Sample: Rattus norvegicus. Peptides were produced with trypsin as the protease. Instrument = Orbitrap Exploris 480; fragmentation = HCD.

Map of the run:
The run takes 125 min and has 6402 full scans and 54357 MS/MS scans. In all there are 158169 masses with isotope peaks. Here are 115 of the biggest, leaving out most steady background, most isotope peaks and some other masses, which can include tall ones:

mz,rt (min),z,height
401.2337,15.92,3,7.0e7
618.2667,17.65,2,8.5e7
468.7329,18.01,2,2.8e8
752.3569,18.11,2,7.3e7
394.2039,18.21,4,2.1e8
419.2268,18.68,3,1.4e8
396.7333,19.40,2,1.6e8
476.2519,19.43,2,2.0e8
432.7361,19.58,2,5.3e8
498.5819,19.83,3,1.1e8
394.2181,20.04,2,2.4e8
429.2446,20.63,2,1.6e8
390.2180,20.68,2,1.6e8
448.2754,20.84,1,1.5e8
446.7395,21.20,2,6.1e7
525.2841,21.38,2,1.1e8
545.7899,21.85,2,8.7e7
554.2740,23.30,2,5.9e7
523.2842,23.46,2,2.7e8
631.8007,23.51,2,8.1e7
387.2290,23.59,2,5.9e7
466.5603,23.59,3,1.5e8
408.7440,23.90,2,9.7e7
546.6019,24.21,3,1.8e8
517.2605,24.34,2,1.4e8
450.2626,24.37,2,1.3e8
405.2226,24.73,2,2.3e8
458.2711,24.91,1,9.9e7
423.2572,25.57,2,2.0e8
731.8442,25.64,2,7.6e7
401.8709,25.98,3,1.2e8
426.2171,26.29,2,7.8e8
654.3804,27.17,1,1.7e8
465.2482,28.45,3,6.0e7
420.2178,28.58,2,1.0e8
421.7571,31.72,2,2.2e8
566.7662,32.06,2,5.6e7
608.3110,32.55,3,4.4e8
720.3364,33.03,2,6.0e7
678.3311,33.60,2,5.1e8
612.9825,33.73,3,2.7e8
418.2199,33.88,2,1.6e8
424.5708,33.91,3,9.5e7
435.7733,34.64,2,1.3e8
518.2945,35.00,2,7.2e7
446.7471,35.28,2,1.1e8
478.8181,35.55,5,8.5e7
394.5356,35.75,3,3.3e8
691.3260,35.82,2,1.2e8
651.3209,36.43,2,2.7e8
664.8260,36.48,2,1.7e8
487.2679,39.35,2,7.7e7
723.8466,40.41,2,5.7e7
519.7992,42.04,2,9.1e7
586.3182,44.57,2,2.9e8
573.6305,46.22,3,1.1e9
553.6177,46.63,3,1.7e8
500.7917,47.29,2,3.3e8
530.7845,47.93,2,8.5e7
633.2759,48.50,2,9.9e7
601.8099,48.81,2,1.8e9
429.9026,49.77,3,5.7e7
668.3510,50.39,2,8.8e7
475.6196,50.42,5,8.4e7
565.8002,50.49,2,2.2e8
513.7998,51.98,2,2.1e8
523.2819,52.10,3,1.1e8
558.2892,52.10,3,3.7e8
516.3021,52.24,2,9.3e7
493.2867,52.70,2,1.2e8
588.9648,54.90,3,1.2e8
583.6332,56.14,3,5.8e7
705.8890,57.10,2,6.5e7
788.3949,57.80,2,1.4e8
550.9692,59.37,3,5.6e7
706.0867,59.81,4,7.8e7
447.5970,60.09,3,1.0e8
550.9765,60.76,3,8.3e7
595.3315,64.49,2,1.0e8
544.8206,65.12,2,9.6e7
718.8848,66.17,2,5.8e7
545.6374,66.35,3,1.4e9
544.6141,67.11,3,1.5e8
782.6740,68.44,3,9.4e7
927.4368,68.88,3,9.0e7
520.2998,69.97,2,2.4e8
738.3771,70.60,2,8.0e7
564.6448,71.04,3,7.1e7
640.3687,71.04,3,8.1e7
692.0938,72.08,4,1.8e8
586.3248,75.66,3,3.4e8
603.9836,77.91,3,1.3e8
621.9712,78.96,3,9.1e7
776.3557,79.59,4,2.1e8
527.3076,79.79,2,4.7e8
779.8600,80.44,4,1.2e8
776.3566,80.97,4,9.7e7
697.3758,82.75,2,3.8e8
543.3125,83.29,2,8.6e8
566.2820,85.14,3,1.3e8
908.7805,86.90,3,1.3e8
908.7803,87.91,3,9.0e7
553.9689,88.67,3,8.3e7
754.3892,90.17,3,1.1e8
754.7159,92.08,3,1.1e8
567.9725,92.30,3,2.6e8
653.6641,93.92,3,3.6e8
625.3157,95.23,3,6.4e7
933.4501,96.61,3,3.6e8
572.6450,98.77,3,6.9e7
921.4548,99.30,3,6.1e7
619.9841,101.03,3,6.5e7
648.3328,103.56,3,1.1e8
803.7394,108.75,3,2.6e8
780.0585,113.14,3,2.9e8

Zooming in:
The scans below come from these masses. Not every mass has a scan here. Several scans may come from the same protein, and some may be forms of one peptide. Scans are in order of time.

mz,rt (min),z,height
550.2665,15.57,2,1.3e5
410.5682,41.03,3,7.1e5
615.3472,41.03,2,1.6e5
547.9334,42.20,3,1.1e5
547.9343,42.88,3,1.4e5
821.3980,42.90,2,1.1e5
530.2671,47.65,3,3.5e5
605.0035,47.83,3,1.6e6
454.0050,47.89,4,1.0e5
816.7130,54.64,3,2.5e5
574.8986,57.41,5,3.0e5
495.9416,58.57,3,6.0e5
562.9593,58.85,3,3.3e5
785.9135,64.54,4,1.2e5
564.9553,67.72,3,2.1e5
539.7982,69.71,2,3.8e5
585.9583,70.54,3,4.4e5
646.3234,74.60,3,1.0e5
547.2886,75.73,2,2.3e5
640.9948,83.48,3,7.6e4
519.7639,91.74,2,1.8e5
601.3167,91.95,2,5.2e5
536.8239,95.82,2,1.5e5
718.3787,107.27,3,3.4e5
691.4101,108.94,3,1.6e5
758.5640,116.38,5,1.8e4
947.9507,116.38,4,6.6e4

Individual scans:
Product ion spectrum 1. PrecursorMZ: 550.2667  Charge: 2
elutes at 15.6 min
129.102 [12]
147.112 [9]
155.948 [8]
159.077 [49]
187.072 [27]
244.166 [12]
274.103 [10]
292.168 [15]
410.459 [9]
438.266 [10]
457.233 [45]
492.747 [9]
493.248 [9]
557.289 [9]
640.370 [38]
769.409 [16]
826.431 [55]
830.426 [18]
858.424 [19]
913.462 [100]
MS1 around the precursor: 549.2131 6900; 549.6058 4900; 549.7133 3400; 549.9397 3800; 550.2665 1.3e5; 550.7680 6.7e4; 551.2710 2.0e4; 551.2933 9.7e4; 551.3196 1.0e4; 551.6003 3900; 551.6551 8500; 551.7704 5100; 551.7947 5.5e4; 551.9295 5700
What each peak is:
147.11	y1 +K
438.27	y3 +YK
640.37	y5 +TT
769.41	y6 +E
826.43	y7 +G
913.46	y8 +S
457.23	y8^2
492.75	y9^2 +A
187.07	b2 +DA
274.10	b3 +S
129.10	y1-H2O
159.08	a2
292.17	YK internal
493.25	y9^2 13C
Hits: {"DASGETTYKK": 0.99}
From: Phosphatidylinositol 4-phosphate 5-kinase type-1 gamma (Pip5k1c, Q5I6B8)

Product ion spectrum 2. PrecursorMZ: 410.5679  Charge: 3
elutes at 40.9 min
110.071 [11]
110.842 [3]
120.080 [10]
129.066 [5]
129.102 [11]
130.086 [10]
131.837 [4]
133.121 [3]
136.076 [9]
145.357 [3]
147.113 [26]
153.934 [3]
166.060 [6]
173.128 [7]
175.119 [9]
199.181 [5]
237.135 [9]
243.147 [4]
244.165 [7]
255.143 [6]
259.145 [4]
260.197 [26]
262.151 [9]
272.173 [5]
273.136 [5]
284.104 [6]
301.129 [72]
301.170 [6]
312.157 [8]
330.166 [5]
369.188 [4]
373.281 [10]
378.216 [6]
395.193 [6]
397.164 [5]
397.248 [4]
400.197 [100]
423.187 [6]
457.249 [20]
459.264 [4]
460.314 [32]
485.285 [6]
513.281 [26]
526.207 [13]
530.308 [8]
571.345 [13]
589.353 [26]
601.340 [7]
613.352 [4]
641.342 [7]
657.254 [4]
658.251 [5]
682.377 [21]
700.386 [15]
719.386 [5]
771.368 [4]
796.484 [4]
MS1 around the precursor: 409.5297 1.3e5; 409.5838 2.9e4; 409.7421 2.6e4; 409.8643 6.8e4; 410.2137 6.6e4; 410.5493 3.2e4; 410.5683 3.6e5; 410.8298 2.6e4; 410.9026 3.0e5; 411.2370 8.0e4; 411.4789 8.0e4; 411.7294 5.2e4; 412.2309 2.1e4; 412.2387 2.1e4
What each peak is:
147.11	y1 +K
260.20	y2 +I
373.28	y3 +L
460.31	y4 +S
589.35	y5 +E
301.13	b2 +YH
400.20	b3 +V
513.28	b4 +L
641.34	b5 +Q
129.10	y1-H2O
130.09	y1-NH3
571.35	y5-H2O
700.39	y6-NH3
273.14	a2
485.29	a4
237.14	HV internal
312.16	ESL-H2O internal
330.17	ESL internal
110.07	imm. H
136.08	imm. Y
Hits: {"YHVLQESLIK": 0.99}
From: Myotubularin-related protein 9 (Mtmr9, A6K6G4)

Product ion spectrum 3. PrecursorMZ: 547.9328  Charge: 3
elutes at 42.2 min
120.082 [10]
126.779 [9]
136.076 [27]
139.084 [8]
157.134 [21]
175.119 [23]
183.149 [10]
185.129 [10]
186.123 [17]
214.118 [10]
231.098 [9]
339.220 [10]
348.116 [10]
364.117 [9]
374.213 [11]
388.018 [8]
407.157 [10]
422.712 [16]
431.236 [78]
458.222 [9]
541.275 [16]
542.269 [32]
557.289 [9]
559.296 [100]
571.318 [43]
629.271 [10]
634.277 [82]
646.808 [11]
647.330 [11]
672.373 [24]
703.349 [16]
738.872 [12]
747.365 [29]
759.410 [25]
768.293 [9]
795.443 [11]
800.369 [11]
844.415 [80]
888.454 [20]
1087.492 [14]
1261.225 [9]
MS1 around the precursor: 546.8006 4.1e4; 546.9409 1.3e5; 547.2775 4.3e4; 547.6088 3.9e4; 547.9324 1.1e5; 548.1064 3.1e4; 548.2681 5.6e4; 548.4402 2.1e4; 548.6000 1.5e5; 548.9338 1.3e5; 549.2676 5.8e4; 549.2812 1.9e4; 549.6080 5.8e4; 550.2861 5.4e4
What each peak is:
175.12	y1 +R
374.21	y4 +GAA
431.24	y5 +G
559.30	y6 +Q
672.37	y7 +I
759.41	y8 +S
888.45	y9 +E
185.13	b2 +AL
157.13	a2
364.12	M[Oxidation]ES internal
407.16	STAM[Oxidation] internal
458.22	ESIQ internal
136.08	imm. Y
Hits: {"ALYSTAM[Oxidation]ESIQGGAAR": 0.99}
From: a variant or close relative of Phosphatidylinositol 4-phosphate 5-kinase type-1 gamma (Pip5k1c, Q5I6B8)

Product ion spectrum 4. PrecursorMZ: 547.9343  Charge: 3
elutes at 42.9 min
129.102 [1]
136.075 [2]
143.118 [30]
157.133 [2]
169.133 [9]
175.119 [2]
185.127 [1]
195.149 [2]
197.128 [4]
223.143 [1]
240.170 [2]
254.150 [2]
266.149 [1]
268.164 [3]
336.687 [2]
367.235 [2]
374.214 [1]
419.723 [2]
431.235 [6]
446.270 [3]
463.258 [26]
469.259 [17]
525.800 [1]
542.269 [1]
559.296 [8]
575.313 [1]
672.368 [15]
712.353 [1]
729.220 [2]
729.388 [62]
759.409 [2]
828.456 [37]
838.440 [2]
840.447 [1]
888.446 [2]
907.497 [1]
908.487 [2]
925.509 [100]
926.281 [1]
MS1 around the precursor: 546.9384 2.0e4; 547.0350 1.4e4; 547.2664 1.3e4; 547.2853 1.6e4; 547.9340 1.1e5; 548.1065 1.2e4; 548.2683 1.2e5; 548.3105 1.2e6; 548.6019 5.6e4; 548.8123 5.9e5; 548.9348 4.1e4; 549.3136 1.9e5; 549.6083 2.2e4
Same precursor as scan 3. Recurring here: that scan's b2, y1, y4, y5, y6, y7, y8 and y9.
What each peak is:
175.12	y1 +R
374.21	y4 +GAA
431.24	y5 +G
559.30	y6 +Q
672.37	y7 +I
336.69	y7^2
759.41	y8 +S
888.45	y9 +E
185.13	b2 +AL
157.13	a2
136.08	imm. Y
Hits: {"ALYSTAM[Oxidation]ESIQGGAAR": 0.90}
From: a variant or close relative of Phosphatidylinositol 4-phosphate 5-kinase type-1 gamma (Pip5k1c, Q5I6B8)

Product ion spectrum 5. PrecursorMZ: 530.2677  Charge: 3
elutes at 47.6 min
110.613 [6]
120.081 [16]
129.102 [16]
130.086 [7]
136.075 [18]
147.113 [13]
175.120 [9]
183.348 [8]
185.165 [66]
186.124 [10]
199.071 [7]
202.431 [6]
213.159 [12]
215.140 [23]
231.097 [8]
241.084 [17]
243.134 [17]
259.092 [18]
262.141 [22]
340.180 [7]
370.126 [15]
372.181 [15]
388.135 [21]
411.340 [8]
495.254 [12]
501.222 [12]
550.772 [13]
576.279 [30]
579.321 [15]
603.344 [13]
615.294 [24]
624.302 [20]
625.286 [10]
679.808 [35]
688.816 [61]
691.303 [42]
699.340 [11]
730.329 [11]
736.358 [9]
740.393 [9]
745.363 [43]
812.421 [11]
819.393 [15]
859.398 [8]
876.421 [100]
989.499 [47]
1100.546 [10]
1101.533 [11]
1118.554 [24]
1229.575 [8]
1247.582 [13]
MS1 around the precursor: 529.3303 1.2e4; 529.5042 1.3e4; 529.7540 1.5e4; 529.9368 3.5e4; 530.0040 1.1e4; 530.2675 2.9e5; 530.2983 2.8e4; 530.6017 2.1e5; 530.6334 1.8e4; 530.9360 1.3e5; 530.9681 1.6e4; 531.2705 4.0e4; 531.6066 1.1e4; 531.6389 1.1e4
What each peak is:
147.11	y1 +K
262.14	y2 +D
576.28	y4 +WQ
691.30	y5 +D
819.39	y6 +K
876.42	y7 +G
989.50	y8 +L
495.25	y8^2
1118.55	y9 +E
1247.58	y10 +E
624.30	y10^2
688.82	y11^2 +E
745.36	y12^2 +L
213.16	b2 +VL
129.10	y1-H2O
130.09	y1-NH3
372.18	y3-H2O
859.40	y7-NH3
1100.55	y9-H2O
1101.53	y9-NH3
550.77	y9-H2O^2
1229.58	y10-H2O
615.29	y10-H2O^2
679.81	y11-H2O^2
736.36	y12-H2O^2
185.17	a2
186.12	GK internal
215.14	LE-CO internal
231.10	EE-CO internal
241.08	EE-H2O internal
243.13	LE internal
259.09	EE internal
370.13	EEE-H2O internal
388.14	EEE internal
501.22	LEEE internal
Hits: {"VLEEELGKDWQDK": 0.99}
From: Atypical kinase COQ8B, mitochondrial (Coq8b, Q6AY19)

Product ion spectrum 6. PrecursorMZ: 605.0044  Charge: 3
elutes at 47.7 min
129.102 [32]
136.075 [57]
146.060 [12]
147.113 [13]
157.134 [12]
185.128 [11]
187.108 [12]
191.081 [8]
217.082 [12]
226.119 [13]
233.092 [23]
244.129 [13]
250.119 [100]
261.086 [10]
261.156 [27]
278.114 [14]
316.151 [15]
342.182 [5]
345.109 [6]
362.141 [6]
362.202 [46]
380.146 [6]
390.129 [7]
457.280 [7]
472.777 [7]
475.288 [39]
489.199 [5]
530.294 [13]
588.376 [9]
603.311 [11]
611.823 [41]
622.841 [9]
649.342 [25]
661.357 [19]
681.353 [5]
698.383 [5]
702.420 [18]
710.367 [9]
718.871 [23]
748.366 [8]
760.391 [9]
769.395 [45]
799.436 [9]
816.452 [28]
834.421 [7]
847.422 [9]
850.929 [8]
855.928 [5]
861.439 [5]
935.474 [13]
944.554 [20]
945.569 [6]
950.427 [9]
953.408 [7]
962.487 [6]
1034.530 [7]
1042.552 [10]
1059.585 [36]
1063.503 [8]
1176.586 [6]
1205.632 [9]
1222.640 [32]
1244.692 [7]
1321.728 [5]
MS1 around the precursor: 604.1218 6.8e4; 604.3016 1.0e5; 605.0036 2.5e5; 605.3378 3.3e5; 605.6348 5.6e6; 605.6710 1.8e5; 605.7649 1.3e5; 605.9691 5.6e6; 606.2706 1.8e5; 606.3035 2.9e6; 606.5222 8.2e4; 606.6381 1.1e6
What each peak is:
147.11	y1 +K
649.34	y7
834.42	y9 +GQ
935.47	y10 +T
1034.53	y11 +V
622.84	y13^2 +PL
185.13	b2 +AI
129.10	y1-H2O
187.11	y2-NH3
157.13	a2
Hits: {"AILAEAPLVTGQPGPGHGK": 0.90}
From: Phosphatidylinositol 4-phosphate 5-kinase type-1 gamma (Pip5k1c, Q5I6B8)

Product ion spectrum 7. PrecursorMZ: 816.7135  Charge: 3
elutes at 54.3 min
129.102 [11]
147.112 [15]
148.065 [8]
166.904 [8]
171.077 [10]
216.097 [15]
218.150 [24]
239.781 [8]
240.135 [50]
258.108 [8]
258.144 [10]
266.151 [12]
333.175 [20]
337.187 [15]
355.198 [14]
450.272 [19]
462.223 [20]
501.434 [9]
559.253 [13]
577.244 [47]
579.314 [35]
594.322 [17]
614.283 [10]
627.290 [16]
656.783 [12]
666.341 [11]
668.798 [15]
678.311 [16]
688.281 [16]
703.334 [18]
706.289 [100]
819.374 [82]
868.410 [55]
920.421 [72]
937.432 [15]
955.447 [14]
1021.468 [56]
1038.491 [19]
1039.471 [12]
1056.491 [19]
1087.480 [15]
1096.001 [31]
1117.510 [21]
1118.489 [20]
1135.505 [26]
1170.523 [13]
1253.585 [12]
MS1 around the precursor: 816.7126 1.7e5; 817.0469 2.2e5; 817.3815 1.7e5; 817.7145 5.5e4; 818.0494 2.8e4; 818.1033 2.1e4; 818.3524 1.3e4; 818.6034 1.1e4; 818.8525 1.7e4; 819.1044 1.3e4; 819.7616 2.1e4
What each peak is:
147.11	y1 +K
218.15	y2 +A
333.18	y3 +D
462.22	y4 +E
577.24	y5 +D
706.29	y6 +E
819.37	y7 +I
920.42	y8 +T
1021.47	y9 +T
1135.51	y10 +N
1096.00	y21^2
258.14	b3 +GSL
355.20	b4 +P
594.32	b7 +PAA
129.10	y1-H2O
688.28	y6-H2O
1117.51	y10-H2O
1118.49	y10-NH3
559.25	y10-H2O^2
1087.48	y21-NH3^2
240.14	b3-H2O
337.19	b4-H2O
216.10	TN internal
266.15	PPA internal
450.27	PPAAL internal
579.31	PPAALE internal
Hits: {"GSLPPAALESSDSTNTTIEDEDAK": 0.99}
From: a variant or close relative of Calcium/calmodulin-dependent protein kinase type II subunit beta (Camk2b, P08413)

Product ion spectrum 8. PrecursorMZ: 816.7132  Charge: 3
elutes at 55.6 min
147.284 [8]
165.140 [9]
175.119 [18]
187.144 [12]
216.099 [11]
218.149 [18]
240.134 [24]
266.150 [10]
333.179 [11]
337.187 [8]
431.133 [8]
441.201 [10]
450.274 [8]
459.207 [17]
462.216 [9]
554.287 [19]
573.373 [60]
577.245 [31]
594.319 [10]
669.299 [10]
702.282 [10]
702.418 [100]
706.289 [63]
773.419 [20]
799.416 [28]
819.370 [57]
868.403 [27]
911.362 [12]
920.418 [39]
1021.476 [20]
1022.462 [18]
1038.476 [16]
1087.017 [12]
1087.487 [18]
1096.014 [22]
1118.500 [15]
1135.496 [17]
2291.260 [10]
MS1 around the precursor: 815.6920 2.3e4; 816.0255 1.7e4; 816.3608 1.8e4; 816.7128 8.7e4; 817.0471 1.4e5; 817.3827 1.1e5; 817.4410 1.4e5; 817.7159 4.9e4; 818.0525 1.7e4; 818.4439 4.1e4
The same precursor as scan 7. Recurring here: that scan's y4, y5, y6, y7, y8, y9, y10 and y21^2.
What each peak is:
218.15	y2 +AK
333.18	y3 +D
462.22	y4 +E
577.25	y5 +D
706.29	y6 +E
819.37	y7 +I
920.42	y8 +T
1021.48	y9 +T
1135.50	y10 +N
1096.01	y21^2
594.32	b7
1118.50	y10-NH3
1038.48	y20-H2O^2
1087.49	y21-NH3^2
240.13	b3-H2O
337.19	b4-H2O
216.10	TN internal
266.15	PPA internal
459.21	TIED internal
Hits: {"GSLPPAALESSDSTNTTIEDEDAK": 0.90}
From: a variant or close relative of Calcium/calmodulin-dependent protein kinase type II subunit beta (Camk2b, P08413)

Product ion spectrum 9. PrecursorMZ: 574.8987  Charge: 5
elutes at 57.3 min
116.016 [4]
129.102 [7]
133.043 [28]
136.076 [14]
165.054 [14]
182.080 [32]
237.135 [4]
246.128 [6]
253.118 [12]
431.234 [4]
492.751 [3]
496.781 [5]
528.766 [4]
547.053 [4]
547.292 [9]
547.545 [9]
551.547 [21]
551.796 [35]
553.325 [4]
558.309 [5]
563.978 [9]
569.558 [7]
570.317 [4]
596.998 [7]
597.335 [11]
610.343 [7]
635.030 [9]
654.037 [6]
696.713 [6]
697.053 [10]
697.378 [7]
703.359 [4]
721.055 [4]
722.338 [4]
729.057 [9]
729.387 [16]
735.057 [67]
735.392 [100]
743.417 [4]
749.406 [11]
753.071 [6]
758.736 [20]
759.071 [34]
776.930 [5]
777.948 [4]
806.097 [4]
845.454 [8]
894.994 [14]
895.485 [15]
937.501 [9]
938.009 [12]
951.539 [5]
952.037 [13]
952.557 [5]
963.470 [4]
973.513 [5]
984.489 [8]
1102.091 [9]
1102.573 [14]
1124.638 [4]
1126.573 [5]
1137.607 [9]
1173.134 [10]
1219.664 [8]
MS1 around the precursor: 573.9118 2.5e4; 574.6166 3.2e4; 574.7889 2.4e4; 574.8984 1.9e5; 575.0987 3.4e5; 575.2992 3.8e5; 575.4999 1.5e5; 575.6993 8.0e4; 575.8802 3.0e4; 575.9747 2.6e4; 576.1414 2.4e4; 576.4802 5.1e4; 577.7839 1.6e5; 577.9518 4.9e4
What each peak is:
182.08	y1 +Y
253.12	y2 +A
496.78	b9^2
553.33	b10^2 +L
1219.66	b11 +N
610.34	b11^2
776.93	b14^2 +PHV
845.45	b15^2 +H
563.98	b15^3
894.99	b16^2 +V
597.00	b16^3
951.54	b17^2 +I
696.71	b19^3 +GE
1102.09	b20^2 +D
735.06	b20^3
1137.61	b21^2 +A
758.74	b21^3
1173.13	b22^2 +A
431.23	b8-H2O^2
570.32	PHVHV internal
133.04	imm. C(cam)
136.08	imm. Y
597.34	b16^3 13C
697.05	b19^3 13C
735.39	b20^3 13C
759.07	b21^3 13C
Hits: {"NSKPIHTTILNPHVHVIGEDAAC[Carbamidomethyl]IAY": 0.99}
From: Calcium/calmodulin-dependent protein kinase type II subunit beta (Camk2b, P08413) (or a close relative)

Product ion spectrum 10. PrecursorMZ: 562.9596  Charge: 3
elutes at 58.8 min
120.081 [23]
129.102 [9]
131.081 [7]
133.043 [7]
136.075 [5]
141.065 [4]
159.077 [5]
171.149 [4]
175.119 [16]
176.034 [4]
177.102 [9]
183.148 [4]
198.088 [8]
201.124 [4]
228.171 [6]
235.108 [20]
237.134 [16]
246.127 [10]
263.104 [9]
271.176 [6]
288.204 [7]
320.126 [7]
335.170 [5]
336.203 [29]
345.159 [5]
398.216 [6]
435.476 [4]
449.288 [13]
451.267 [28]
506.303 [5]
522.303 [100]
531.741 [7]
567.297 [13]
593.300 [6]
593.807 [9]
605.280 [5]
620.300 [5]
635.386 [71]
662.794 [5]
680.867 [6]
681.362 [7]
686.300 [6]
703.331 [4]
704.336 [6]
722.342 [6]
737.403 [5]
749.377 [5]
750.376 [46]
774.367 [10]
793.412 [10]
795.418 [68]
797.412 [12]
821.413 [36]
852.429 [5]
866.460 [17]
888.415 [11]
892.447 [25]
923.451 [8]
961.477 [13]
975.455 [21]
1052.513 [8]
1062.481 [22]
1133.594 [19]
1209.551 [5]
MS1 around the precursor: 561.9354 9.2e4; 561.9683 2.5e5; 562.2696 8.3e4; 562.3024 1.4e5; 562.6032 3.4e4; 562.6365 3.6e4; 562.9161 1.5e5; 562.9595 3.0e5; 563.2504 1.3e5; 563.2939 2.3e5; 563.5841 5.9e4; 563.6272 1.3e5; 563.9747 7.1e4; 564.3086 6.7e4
What each peak is:
175.12	y1 +R
288.20	y2 +I
451.27	y3 +Y
522.30	y4 +A
635.39	y5 +I
795.42	y6 +C[Carbamidomethyl]
398.22	y6^2
866.46	y7 +A
1052.51	y9 +DA
237.13	b2 +VH
336.20	b3 +V
449.29	b4 +I
506.30	b5 +G
750.38	b7 +ED
821.41	b8 +A
892.45	b9 +A
271.18	y2-NH3
235.11	AY internal
345.16	AC[Carbamidomethyl]I internal
133.04	imm. C(cam)
136.08	imm. Y
Hits: {"VHVIGEDAAC[Carbamidomethyl]IAYIR": 0.99}
From: Calcium/calmodulin-dependent protein kinase type II subunit beta (Camk2b, P08413) (or a close relative)

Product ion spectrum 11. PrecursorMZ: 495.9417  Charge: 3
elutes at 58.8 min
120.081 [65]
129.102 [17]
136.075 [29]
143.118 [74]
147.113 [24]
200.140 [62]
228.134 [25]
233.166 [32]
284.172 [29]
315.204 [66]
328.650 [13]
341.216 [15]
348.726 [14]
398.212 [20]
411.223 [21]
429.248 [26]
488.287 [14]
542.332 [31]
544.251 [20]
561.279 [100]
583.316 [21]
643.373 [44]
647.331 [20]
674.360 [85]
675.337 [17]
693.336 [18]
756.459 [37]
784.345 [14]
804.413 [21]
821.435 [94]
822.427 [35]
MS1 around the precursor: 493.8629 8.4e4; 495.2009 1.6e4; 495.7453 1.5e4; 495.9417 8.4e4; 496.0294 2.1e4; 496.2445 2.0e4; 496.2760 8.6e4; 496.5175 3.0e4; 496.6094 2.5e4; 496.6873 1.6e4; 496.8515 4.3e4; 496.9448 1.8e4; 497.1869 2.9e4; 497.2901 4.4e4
What each peak is:
147.11	y1 +K
315.20	y3 +PA
429.25	y4 +N
542.33	y5 +I
643.37	y6 +T
756.46	y7 +L
228.13	b2 +NL
341.22	b3 +I
583.32	b5 +NQ
129.10	y1-H2O
200.14	a2
Hits: {"NLINQM[Oxidation]LTINPAK": 0.99}
From: Calcium/calmodulin-dependent protein kinase type II subunit beta (Camk2b, P08413) (or a close relative)

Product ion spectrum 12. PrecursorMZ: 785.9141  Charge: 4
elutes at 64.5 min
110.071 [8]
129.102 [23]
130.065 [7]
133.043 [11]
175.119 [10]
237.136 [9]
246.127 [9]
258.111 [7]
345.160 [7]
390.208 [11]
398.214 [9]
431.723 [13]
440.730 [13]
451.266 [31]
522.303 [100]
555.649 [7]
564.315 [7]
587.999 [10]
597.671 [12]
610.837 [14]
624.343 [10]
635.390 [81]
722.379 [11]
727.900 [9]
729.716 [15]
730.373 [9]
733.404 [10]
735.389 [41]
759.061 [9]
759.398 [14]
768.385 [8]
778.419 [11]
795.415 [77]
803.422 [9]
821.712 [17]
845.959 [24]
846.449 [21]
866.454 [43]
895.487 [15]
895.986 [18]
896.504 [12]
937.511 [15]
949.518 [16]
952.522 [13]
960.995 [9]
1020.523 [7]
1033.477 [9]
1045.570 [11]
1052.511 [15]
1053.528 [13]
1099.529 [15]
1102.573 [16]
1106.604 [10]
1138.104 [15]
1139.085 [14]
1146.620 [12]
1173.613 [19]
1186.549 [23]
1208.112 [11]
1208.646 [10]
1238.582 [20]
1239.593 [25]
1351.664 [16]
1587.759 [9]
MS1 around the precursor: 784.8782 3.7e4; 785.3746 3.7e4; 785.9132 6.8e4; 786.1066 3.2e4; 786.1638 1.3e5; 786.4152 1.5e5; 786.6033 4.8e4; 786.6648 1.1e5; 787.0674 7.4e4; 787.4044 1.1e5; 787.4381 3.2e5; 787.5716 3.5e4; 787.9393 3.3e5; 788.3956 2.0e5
Relative to scan 10, the neutral mass is about 1453.77 Da heavier. The peaks in common include scan 10's y1, y3, y4, y5, y6, y6^2, y7 and y9.
What each peak is:
175.12	y1 +R
451.27	y3 +YI
522.30	y4 +A
635.39	y5 +I
795.42	y6 +C[Carbamidomethyl]
398.21	y6^2
866.45	y7 +A
1052.51	y9 +DA
1238.58	y11 +GE
1351.66	y12 +I
961.00	y17^2
937.51	y25^3
390.21	b7^2
440.73	b8^2 +T
1106.60	b10 +IL
610.84	b11^2 +N
727.90	b13^2 +PH
845.96	b15^2 +VH
564.32	b15^3
895.49	b16^2 +V
1102.57	b20^2
735.39	b20^3
1138.10	b21^2 +A
759.06	b21^3
1173.61	b22^2 +A
431.72	b8-H2O^2
237.14	HV internal
258.11	DAA internal
345.16	AC[Carbamidomethyl]I internal
110.07	imm. H
133.04	imm. C(cam)
759.40	b21^3 13C
895.99	b16^2 13C
1239.59	y11 13C
Hits: {"N[Deamidated]SKPIHTTILNPHVHVIGEDAAC[Carbamidomethyl]IAYIR": 0.80, "NSKPIHTTILN[Deamidated]PHVHVIGEDAAC[Carbamidomethyl]IAYIR": 0.10}
Positional isomers that this scan does not fully resolve.
From: Calcium/calmodulin-dependent protein kinase type II subunit beta (Camk2b, P08413) (or a close relative)

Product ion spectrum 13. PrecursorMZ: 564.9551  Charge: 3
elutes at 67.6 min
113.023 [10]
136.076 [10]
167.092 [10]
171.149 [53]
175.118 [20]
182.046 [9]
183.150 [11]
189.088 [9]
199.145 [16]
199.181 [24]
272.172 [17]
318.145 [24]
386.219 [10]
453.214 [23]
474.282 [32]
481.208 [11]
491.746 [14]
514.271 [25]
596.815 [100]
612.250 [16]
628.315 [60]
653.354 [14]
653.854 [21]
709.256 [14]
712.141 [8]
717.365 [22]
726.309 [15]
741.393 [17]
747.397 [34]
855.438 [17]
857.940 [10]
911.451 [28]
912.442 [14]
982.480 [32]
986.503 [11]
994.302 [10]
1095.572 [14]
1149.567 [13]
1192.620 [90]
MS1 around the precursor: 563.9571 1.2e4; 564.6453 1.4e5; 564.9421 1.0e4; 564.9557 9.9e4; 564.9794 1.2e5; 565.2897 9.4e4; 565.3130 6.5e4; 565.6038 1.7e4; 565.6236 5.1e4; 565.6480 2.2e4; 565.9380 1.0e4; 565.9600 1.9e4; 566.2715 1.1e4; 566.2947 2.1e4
What each peak is:
175.12	y1 +R
272.17	y2 +P
386.22	y3 +N
514.27	y4 +Q
628.32	y5 +N
741.39	y6 +L
855.44	y7 +N
986.50	y8 +M
1149.57	y9 +Y
199.18	a2
318.15	PGY internal
481.21	PGYY internal
612.25	PGYYM internal
136.08	imm. Y
Hits: {"LLPGYYMNLNQNPR": 0.99}
From: Phosphatidylinositol 4-phosphate 5-kinase type-1 gamma (Pip5k1c, Q5I6B8) (or a close relative)

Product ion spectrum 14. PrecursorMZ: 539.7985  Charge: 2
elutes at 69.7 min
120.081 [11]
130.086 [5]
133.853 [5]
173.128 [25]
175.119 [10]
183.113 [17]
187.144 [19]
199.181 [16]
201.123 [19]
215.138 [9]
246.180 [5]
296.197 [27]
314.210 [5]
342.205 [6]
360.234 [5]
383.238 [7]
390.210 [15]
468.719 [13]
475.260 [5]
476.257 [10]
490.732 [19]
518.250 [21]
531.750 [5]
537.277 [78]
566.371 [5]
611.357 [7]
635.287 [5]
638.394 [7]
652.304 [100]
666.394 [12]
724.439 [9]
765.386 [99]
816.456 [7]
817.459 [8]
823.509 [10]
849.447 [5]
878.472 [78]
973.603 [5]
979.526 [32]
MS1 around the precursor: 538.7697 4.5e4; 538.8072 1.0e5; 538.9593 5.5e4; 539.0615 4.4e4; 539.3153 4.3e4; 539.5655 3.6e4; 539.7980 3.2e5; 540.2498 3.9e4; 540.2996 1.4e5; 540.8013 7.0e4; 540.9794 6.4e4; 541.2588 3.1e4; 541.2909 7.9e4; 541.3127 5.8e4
What each peak is:
175.12	y1 +R
390.21	y4 +GAS
537.28	y5 +F
652.30	y6 +D
765.39	y7 +L
878.47	y8 +L
979.53	y9 +T
201.12	b2 +VT
314.21	b3 +L
183.11	b2-H2O
296.20	b3-H2O
173.13	a2
187.14	TL-CO internal
215.14	TL internal
342.21	LLD internal
120.08	imm. F
Hits: {"VTLLDFGASR": 0.99}
From: Atypical kinase COQ8B, mitochondrial (Coq8b, Q6AY19)

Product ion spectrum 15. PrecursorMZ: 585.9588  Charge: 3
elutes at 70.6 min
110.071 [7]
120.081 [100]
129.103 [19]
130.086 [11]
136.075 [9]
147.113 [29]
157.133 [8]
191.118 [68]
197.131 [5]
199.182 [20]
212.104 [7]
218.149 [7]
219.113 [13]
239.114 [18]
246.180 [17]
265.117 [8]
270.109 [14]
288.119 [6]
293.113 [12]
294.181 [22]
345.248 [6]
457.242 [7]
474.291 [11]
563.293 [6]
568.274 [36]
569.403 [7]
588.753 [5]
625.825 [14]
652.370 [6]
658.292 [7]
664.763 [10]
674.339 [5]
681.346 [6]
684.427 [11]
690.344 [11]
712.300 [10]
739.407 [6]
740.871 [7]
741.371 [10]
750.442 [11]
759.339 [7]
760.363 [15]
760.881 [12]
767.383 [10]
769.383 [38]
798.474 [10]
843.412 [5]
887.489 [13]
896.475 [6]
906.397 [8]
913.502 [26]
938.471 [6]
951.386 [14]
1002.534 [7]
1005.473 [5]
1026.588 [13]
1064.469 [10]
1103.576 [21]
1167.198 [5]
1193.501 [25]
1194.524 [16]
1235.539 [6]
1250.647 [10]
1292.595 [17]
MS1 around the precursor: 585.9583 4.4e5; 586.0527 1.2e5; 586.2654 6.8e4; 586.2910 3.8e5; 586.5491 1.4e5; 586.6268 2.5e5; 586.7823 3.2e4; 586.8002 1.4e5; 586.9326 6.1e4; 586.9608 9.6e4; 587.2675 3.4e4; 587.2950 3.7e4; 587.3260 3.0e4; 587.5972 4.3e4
What each peak is:
147.11	y1 +K
246.18	y2 +V
345.25	y3 +V
474.29	y4 +E
750.44	y6 +YI
887.49	y7 +H
1002.53	y8 +D
1103.58	y9 +T
1250.65	y10 +F
625.83	y10^2
690.34	y11^2 +E
740.87	y12^2 +T
769.38	y13^2 +G
219.11	b2 +AF
129.10	y1-H2O
130.09	y1-NH3
681.35	y11-H2O^2
760.36	y13-H2O^2
191.12	a2
270.11	GTE-H2O internal
288.12	GTE internal
110.07	imm. H
120.08	imm. F
136.08	imm. Y
741.37	y12^2 13C
Hits: {"AFGTEFTDHYIEVVK": 0.99}
From: Atypical kinase COQ8B, mitochondrial (Coq8b, Q6AY19)

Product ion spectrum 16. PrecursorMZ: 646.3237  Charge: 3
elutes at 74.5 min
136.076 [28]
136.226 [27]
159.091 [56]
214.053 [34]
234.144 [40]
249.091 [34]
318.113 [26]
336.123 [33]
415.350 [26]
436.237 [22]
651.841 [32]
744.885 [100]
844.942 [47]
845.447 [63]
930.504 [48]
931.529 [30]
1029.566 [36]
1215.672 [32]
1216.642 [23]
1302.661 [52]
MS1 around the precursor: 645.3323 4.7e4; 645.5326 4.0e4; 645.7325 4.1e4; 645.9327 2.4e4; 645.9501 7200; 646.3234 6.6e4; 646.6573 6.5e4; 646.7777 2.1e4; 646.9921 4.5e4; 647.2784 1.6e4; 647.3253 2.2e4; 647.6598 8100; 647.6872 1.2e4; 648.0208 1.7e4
What each peak is:
234.14	y2 +SK
930.50	y8
1029.57	y9 +V
1215.67	y10 +W
1302.66	y11 +S
651.84	y11^2
744.89	y12^2 +W
844.94	y14^2 +SL
249.09	b2 +TM[Oxidation]
336.12	b3 +S
318.11	b3-H2O
159.09	imm. W
845.45	y14^2 13C
Hits: {"TM[Oxidation]SLWSWVNRPSELSK": 0.99}
From: Myotubularin-related protein 9 (Mtmr9, A6K6G4)

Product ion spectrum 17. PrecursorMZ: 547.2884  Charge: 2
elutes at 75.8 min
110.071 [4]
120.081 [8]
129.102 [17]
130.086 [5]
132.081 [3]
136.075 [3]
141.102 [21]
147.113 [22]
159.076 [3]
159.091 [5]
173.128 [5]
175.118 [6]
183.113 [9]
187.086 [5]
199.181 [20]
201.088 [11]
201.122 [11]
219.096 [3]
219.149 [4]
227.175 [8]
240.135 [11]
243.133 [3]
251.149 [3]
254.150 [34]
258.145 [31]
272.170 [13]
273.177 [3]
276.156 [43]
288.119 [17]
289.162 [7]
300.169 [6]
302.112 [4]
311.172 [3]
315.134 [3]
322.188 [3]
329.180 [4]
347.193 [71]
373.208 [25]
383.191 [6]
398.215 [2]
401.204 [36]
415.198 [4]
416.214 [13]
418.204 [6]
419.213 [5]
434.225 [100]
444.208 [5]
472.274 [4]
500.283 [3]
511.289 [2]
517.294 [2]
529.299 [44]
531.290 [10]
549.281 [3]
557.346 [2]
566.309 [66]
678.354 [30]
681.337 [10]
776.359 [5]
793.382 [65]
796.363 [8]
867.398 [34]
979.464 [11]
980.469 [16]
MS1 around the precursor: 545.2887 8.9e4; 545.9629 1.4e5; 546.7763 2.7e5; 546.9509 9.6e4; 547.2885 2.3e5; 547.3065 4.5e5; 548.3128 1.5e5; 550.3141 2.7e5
What each peak is:
175.12	y1 +R
322.19	y2 +F
566.31	y4 +PF
681.34	y5 +D
796.36	y6 +D
867.40	y7 +A
227.18	b2 +LL
549.28	y4-NH3
199.18	a2
120.08	imm. F
Hits: {"LLADDPFFR": 0.99}
From: Atypical kinase COQ8B, mitochondrial (Coq8b, Q6AY19)

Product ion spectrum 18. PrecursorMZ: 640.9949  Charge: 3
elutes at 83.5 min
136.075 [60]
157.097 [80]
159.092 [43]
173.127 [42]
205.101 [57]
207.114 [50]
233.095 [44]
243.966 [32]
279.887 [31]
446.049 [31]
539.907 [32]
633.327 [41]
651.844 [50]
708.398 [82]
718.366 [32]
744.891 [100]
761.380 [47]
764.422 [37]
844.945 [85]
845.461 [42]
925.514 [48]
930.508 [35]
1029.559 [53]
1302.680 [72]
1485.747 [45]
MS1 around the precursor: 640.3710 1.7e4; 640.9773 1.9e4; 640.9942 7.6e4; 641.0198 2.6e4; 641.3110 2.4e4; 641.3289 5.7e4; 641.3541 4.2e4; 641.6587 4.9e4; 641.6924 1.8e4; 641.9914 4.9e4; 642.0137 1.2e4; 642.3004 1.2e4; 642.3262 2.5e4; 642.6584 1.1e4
Relative to scan 16, the neutral mass is about 15.99 Da lighter. Recurring here: scan 16's y8, y9, y11, y11^2, y12^2 and y14^2.
What each peak is:
930.51	y8
1029.56	y9 +V
1302.68	y11 +SW
651.84	y11^2
744.89	y12^2 +W
844.95	y14^2 +SL
233.10	b2 +TM
205.10	a2
159.09	imm. W
Hits: {"TMSLWSWVNRPSELSK": 0.90}
From: Myotubularin-related protein 9 (Mtmr9, A6K6G4)

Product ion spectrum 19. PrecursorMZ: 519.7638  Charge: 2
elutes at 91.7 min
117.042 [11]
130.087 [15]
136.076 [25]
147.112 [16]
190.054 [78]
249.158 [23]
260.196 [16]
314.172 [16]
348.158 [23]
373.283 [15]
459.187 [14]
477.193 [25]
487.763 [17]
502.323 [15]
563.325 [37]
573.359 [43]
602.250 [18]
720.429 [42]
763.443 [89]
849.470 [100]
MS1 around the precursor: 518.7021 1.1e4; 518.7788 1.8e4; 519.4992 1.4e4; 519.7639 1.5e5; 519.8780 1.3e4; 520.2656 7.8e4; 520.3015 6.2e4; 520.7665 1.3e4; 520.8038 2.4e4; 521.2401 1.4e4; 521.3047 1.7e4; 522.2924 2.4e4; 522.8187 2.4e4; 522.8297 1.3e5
What each peak is:
147.11	y1 +K
260.20	y2 +I
373.28	y3 +L
502.32	y4 +E
573.36	y5 +A
720.43	y6 +F
849.47	y7 +E
190.05	b1 +[Acetyl]-M[Oxidation]
130.09	y1-NH3
487.76	prec-CH4SO^2
314.17	AEL internal
Hits: {"[Acetyl]-M[Oxidation]EFAELIK": 0.99}
From: Myotubularin-related protein 9 (Mtmr9, A6K6G4)

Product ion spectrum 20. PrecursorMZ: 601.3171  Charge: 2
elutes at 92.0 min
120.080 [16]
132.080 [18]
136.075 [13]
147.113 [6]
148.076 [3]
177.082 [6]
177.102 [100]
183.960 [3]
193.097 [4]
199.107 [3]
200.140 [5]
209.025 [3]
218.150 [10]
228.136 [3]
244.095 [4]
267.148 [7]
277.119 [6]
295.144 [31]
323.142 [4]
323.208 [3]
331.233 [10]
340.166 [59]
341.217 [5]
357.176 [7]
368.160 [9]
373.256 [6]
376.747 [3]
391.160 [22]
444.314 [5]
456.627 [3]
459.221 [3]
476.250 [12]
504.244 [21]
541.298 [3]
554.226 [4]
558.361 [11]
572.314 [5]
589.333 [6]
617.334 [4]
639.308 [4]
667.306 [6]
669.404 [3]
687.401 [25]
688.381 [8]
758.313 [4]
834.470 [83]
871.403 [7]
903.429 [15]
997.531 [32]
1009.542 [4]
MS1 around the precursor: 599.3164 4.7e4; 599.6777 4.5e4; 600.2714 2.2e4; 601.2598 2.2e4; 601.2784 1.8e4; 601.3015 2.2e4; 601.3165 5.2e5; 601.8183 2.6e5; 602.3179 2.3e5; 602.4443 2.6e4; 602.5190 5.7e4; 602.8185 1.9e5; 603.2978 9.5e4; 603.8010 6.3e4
What each peak is:
147.11	y1 +K
218.15	y2 +A
331.23	y3 +L
444.31	y4 +L
558.36	y5 +N
687.40	y6 +E
834.47	y7 +F
997.53	y8 +Y
368.16	b2 +[Carbamidomethyl]-FY
758.31	b5 +FEN
871.40	b6 +L
200.14	y2-H2O
177.10	a1
340.17	a2
228.14	NL internal
277.12	FE internal
341.22	NLL internal
357.18	ENL internal
391.16	FEN internal
504.24	FENL internal
554.23	YFEN internal
120.08	imm. F
136.08	imm. Y
Hits: {"[Carbamidomethyl]-FYFENLLAK": 0.85}
From: Calcium/calmodulin-dependent protein kinase type II subunit beta (Camk2b, P08413)

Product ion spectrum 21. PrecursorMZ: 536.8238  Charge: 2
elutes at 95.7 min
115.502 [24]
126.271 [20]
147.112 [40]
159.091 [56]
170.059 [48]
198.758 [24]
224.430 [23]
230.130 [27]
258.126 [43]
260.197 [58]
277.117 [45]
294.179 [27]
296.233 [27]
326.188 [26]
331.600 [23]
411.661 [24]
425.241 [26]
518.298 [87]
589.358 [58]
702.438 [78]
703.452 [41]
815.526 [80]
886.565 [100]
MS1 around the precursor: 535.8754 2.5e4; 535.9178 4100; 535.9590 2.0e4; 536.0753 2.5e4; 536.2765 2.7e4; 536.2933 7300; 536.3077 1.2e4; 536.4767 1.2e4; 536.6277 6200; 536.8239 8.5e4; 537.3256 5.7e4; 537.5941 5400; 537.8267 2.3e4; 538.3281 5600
What each peak is:
147.11	y1 +K
260.20	y2 +L
589.36	y5 +SEL
702.44	y6 +I
815.53	y7 +I
886.57	y8 +A
258.13	b2 +WA
230.13	a2
159.09	imm. W
Hits: {"WAIISELLK": 0.99}
From: NADH-ubiquinone oxidoreductase chain 2 (Mt-nd2, P11662)

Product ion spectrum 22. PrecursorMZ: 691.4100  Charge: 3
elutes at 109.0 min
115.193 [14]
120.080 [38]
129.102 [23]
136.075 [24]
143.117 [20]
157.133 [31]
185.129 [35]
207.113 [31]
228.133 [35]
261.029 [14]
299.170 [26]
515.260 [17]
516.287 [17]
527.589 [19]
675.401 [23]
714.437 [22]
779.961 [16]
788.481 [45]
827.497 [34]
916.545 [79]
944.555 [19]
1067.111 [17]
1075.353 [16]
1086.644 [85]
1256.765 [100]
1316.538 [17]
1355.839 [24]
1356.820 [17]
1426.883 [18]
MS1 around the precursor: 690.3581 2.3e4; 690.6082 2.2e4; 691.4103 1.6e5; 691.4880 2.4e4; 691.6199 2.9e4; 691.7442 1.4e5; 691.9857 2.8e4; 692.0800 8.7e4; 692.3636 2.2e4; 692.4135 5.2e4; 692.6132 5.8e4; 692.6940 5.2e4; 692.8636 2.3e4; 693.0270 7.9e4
What each peak is:
675.40	y6
788.48	y7 +L
916.55	y9 +GA
1086.64	y11 +GL
1256.77	y13 +GL
1355.84	y14 +V
1426.88	y15 +A
827.50	y18^2 +GGL
944.56	y20^2 +SF
185.13	b2 +LA
129.10	y1-H2O
515.26	b6-H2O
157.13	a2
228.13	GGL internal
299.17	GGLA internal
120.08	imm. F
Hits: {"LASFGGLAVGLGLGALAEVTKK": 0.90}
From: Atypical kinase COQ8B, mitochondrial (Coq8b, Q6AY19)

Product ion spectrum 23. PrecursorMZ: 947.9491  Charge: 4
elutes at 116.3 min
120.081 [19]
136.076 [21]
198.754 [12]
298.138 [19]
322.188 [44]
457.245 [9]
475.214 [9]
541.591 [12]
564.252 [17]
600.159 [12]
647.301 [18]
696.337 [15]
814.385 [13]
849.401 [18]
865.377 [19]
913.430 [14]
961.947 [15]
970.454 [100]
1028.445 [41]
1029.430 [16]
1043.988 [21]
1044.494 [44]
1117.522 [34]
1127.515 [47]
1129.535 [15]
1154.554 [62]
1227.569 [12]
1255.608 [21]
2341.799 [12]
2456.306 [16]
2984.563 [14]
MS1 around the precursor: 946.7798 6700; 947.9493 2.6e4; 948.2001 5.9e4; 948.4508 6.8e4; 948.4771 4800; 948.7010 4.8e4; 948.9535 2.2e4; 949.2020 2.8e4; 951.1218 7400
What each peak is:
322.19	y2 +FR
849.40	y6
1154.55	y9 +PAH
1255.61	y10 +T
970.45	y17^2
647.30	y17^3
1043.99	y18^2 +F
696.34	y18^3
1117.52	y19^2 +F
475.21	b4
865.38	b7 +QDF
1028.45	b8 +Y
1127.52	b9 +V
913.43	y16-NH3^2
961.95	y17-NH3^2
120.08	imm. F
136.08	imm. Y
1044.49	y18^2 13C
Hits: {"DVLM[Oxidation]QDFYVVESIFFPSEGSNLTPAHHFQDFR": 0.90}
From: Phosphatidylinositol 4-phosphate 5-kinase type-1 gamma (Pip5k1c, Q5I6B8)

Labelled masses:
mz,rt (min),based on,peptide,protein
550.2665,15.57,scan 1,DASGETTYKK,Pip5k1c
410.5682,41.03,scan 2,YHVLQESLIK,Mtmr9
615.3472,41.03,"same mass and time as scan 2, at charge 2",YHVLQESLIK,Mtmr9
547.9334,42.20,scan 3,ALYSTAM[Oxidation]ESIQGGAAR,a variant or close relative of Pip5k1c
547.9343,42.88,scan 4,ALYSTAM[Oxidation]ESIQGGAAR,a variant or close relative of Pip5k1c
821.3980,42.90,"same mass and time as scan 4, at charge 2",ALYSTAM[Oxidation]ESIQGGAAR,a variant or close relative of Pip5k1c
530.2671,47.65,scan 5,VLEEELGKDWQDK,Coq8b
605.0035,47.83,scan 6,AILAEAPLVTGQPGPGHGK,Pip5k1c
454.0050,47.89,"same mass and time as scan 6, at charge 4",AILAEAPLVTGQPGPGHGK,Pip5k1c
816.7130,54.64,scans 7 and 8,GSLPPAALESSDSTNTTIEDEDAK,a variant or close relative of Camk2b
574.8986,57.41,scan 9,NSKPIHTTILNPHVHVIGEDAAC[Carbamidomethyl]IAY,Camk2b (or a close relative)
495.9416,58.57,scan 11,NLINQM[Oxidation]LTINPAK,Camk2b (or a close relative)
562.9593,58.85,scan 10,VHVIGEDAAC[Carbamidomethyl]IAYIR,Camk2b (or a close relative)
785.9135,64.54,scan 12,N[Deamidated]SKPIHTTILNPHVHVIGEDAAC[Carbamidomethyl]IAYIR (site uncertain),Camk2b (or a close relative)
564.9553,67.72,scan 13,LLPGYYMNLNQNPR,Pip5k1c (or a close relative)
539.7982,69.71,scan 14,VTLLDFGASR,Coq8b
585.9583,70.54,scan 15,AFGTEFTDHYIEVVK,Coq8b
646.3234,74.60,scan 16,TM[Oxidation]SLWSWVNRPSELSK,Mtmr9
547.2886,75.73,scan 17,LLADDPFFR,Coq8b
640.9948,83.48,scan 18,TMSLWSWVNRPSELSK,Mtmr9
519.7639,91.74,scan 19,[Acetyl]-M[Oxidation]EFAELIK,Mtmr9
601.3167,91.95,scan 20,[Carbamidomethyl]-FYFENLLAK,Camk2b
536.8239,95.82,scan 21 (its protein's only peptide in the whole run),WAIISELLK,Mt-nd2 (rests on one peptide)
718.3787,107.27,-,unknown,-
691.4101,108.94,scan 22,LASFGGLAVGLGLGALAEVTKK,Coq8b
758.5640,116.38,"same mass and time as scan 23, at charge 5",DVLM[Oxidation]QDFYVVESIFFPSEGSNLTPAHHFQDFR,Pip5k1c
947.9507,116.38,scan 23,DVLM[Oxidation]QDFYVVESIFFPSEGSNLTPAHHFQDFR,Pip5k1c

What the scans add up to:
- Scans 1, 3, 4, 6, 13 and 23: 5 peptides of Phosphatidylinositol 4-phosphate 5-kinase type-1 gamma (Pip5k1c, Q5I6B8) or of its close relatives.
- Scans 2, 16, 18 and 19: 3 peptides of Myotubularin-related protein 9 (Mtmr9, A6K6G4). These scans cover residues 1-8, 271-280 and 454-469 of its 549 residues.
- Scans 5, 14, 15, 17 and 22: 5 peptides of Atypical kinase COQ8B, mitochondrial (Coq8b, Q6AY19). These scans cover residues 93-114, 190-202, 296-304 and 378-402 of its 528 residues.
- Scans 7, 8, 9, 10, 11, 12 and 20: 6 peptides of Calcium/calmodulin-dependent protein kinase type II subunit beta (Camk2b, P08413) or of its close relatives.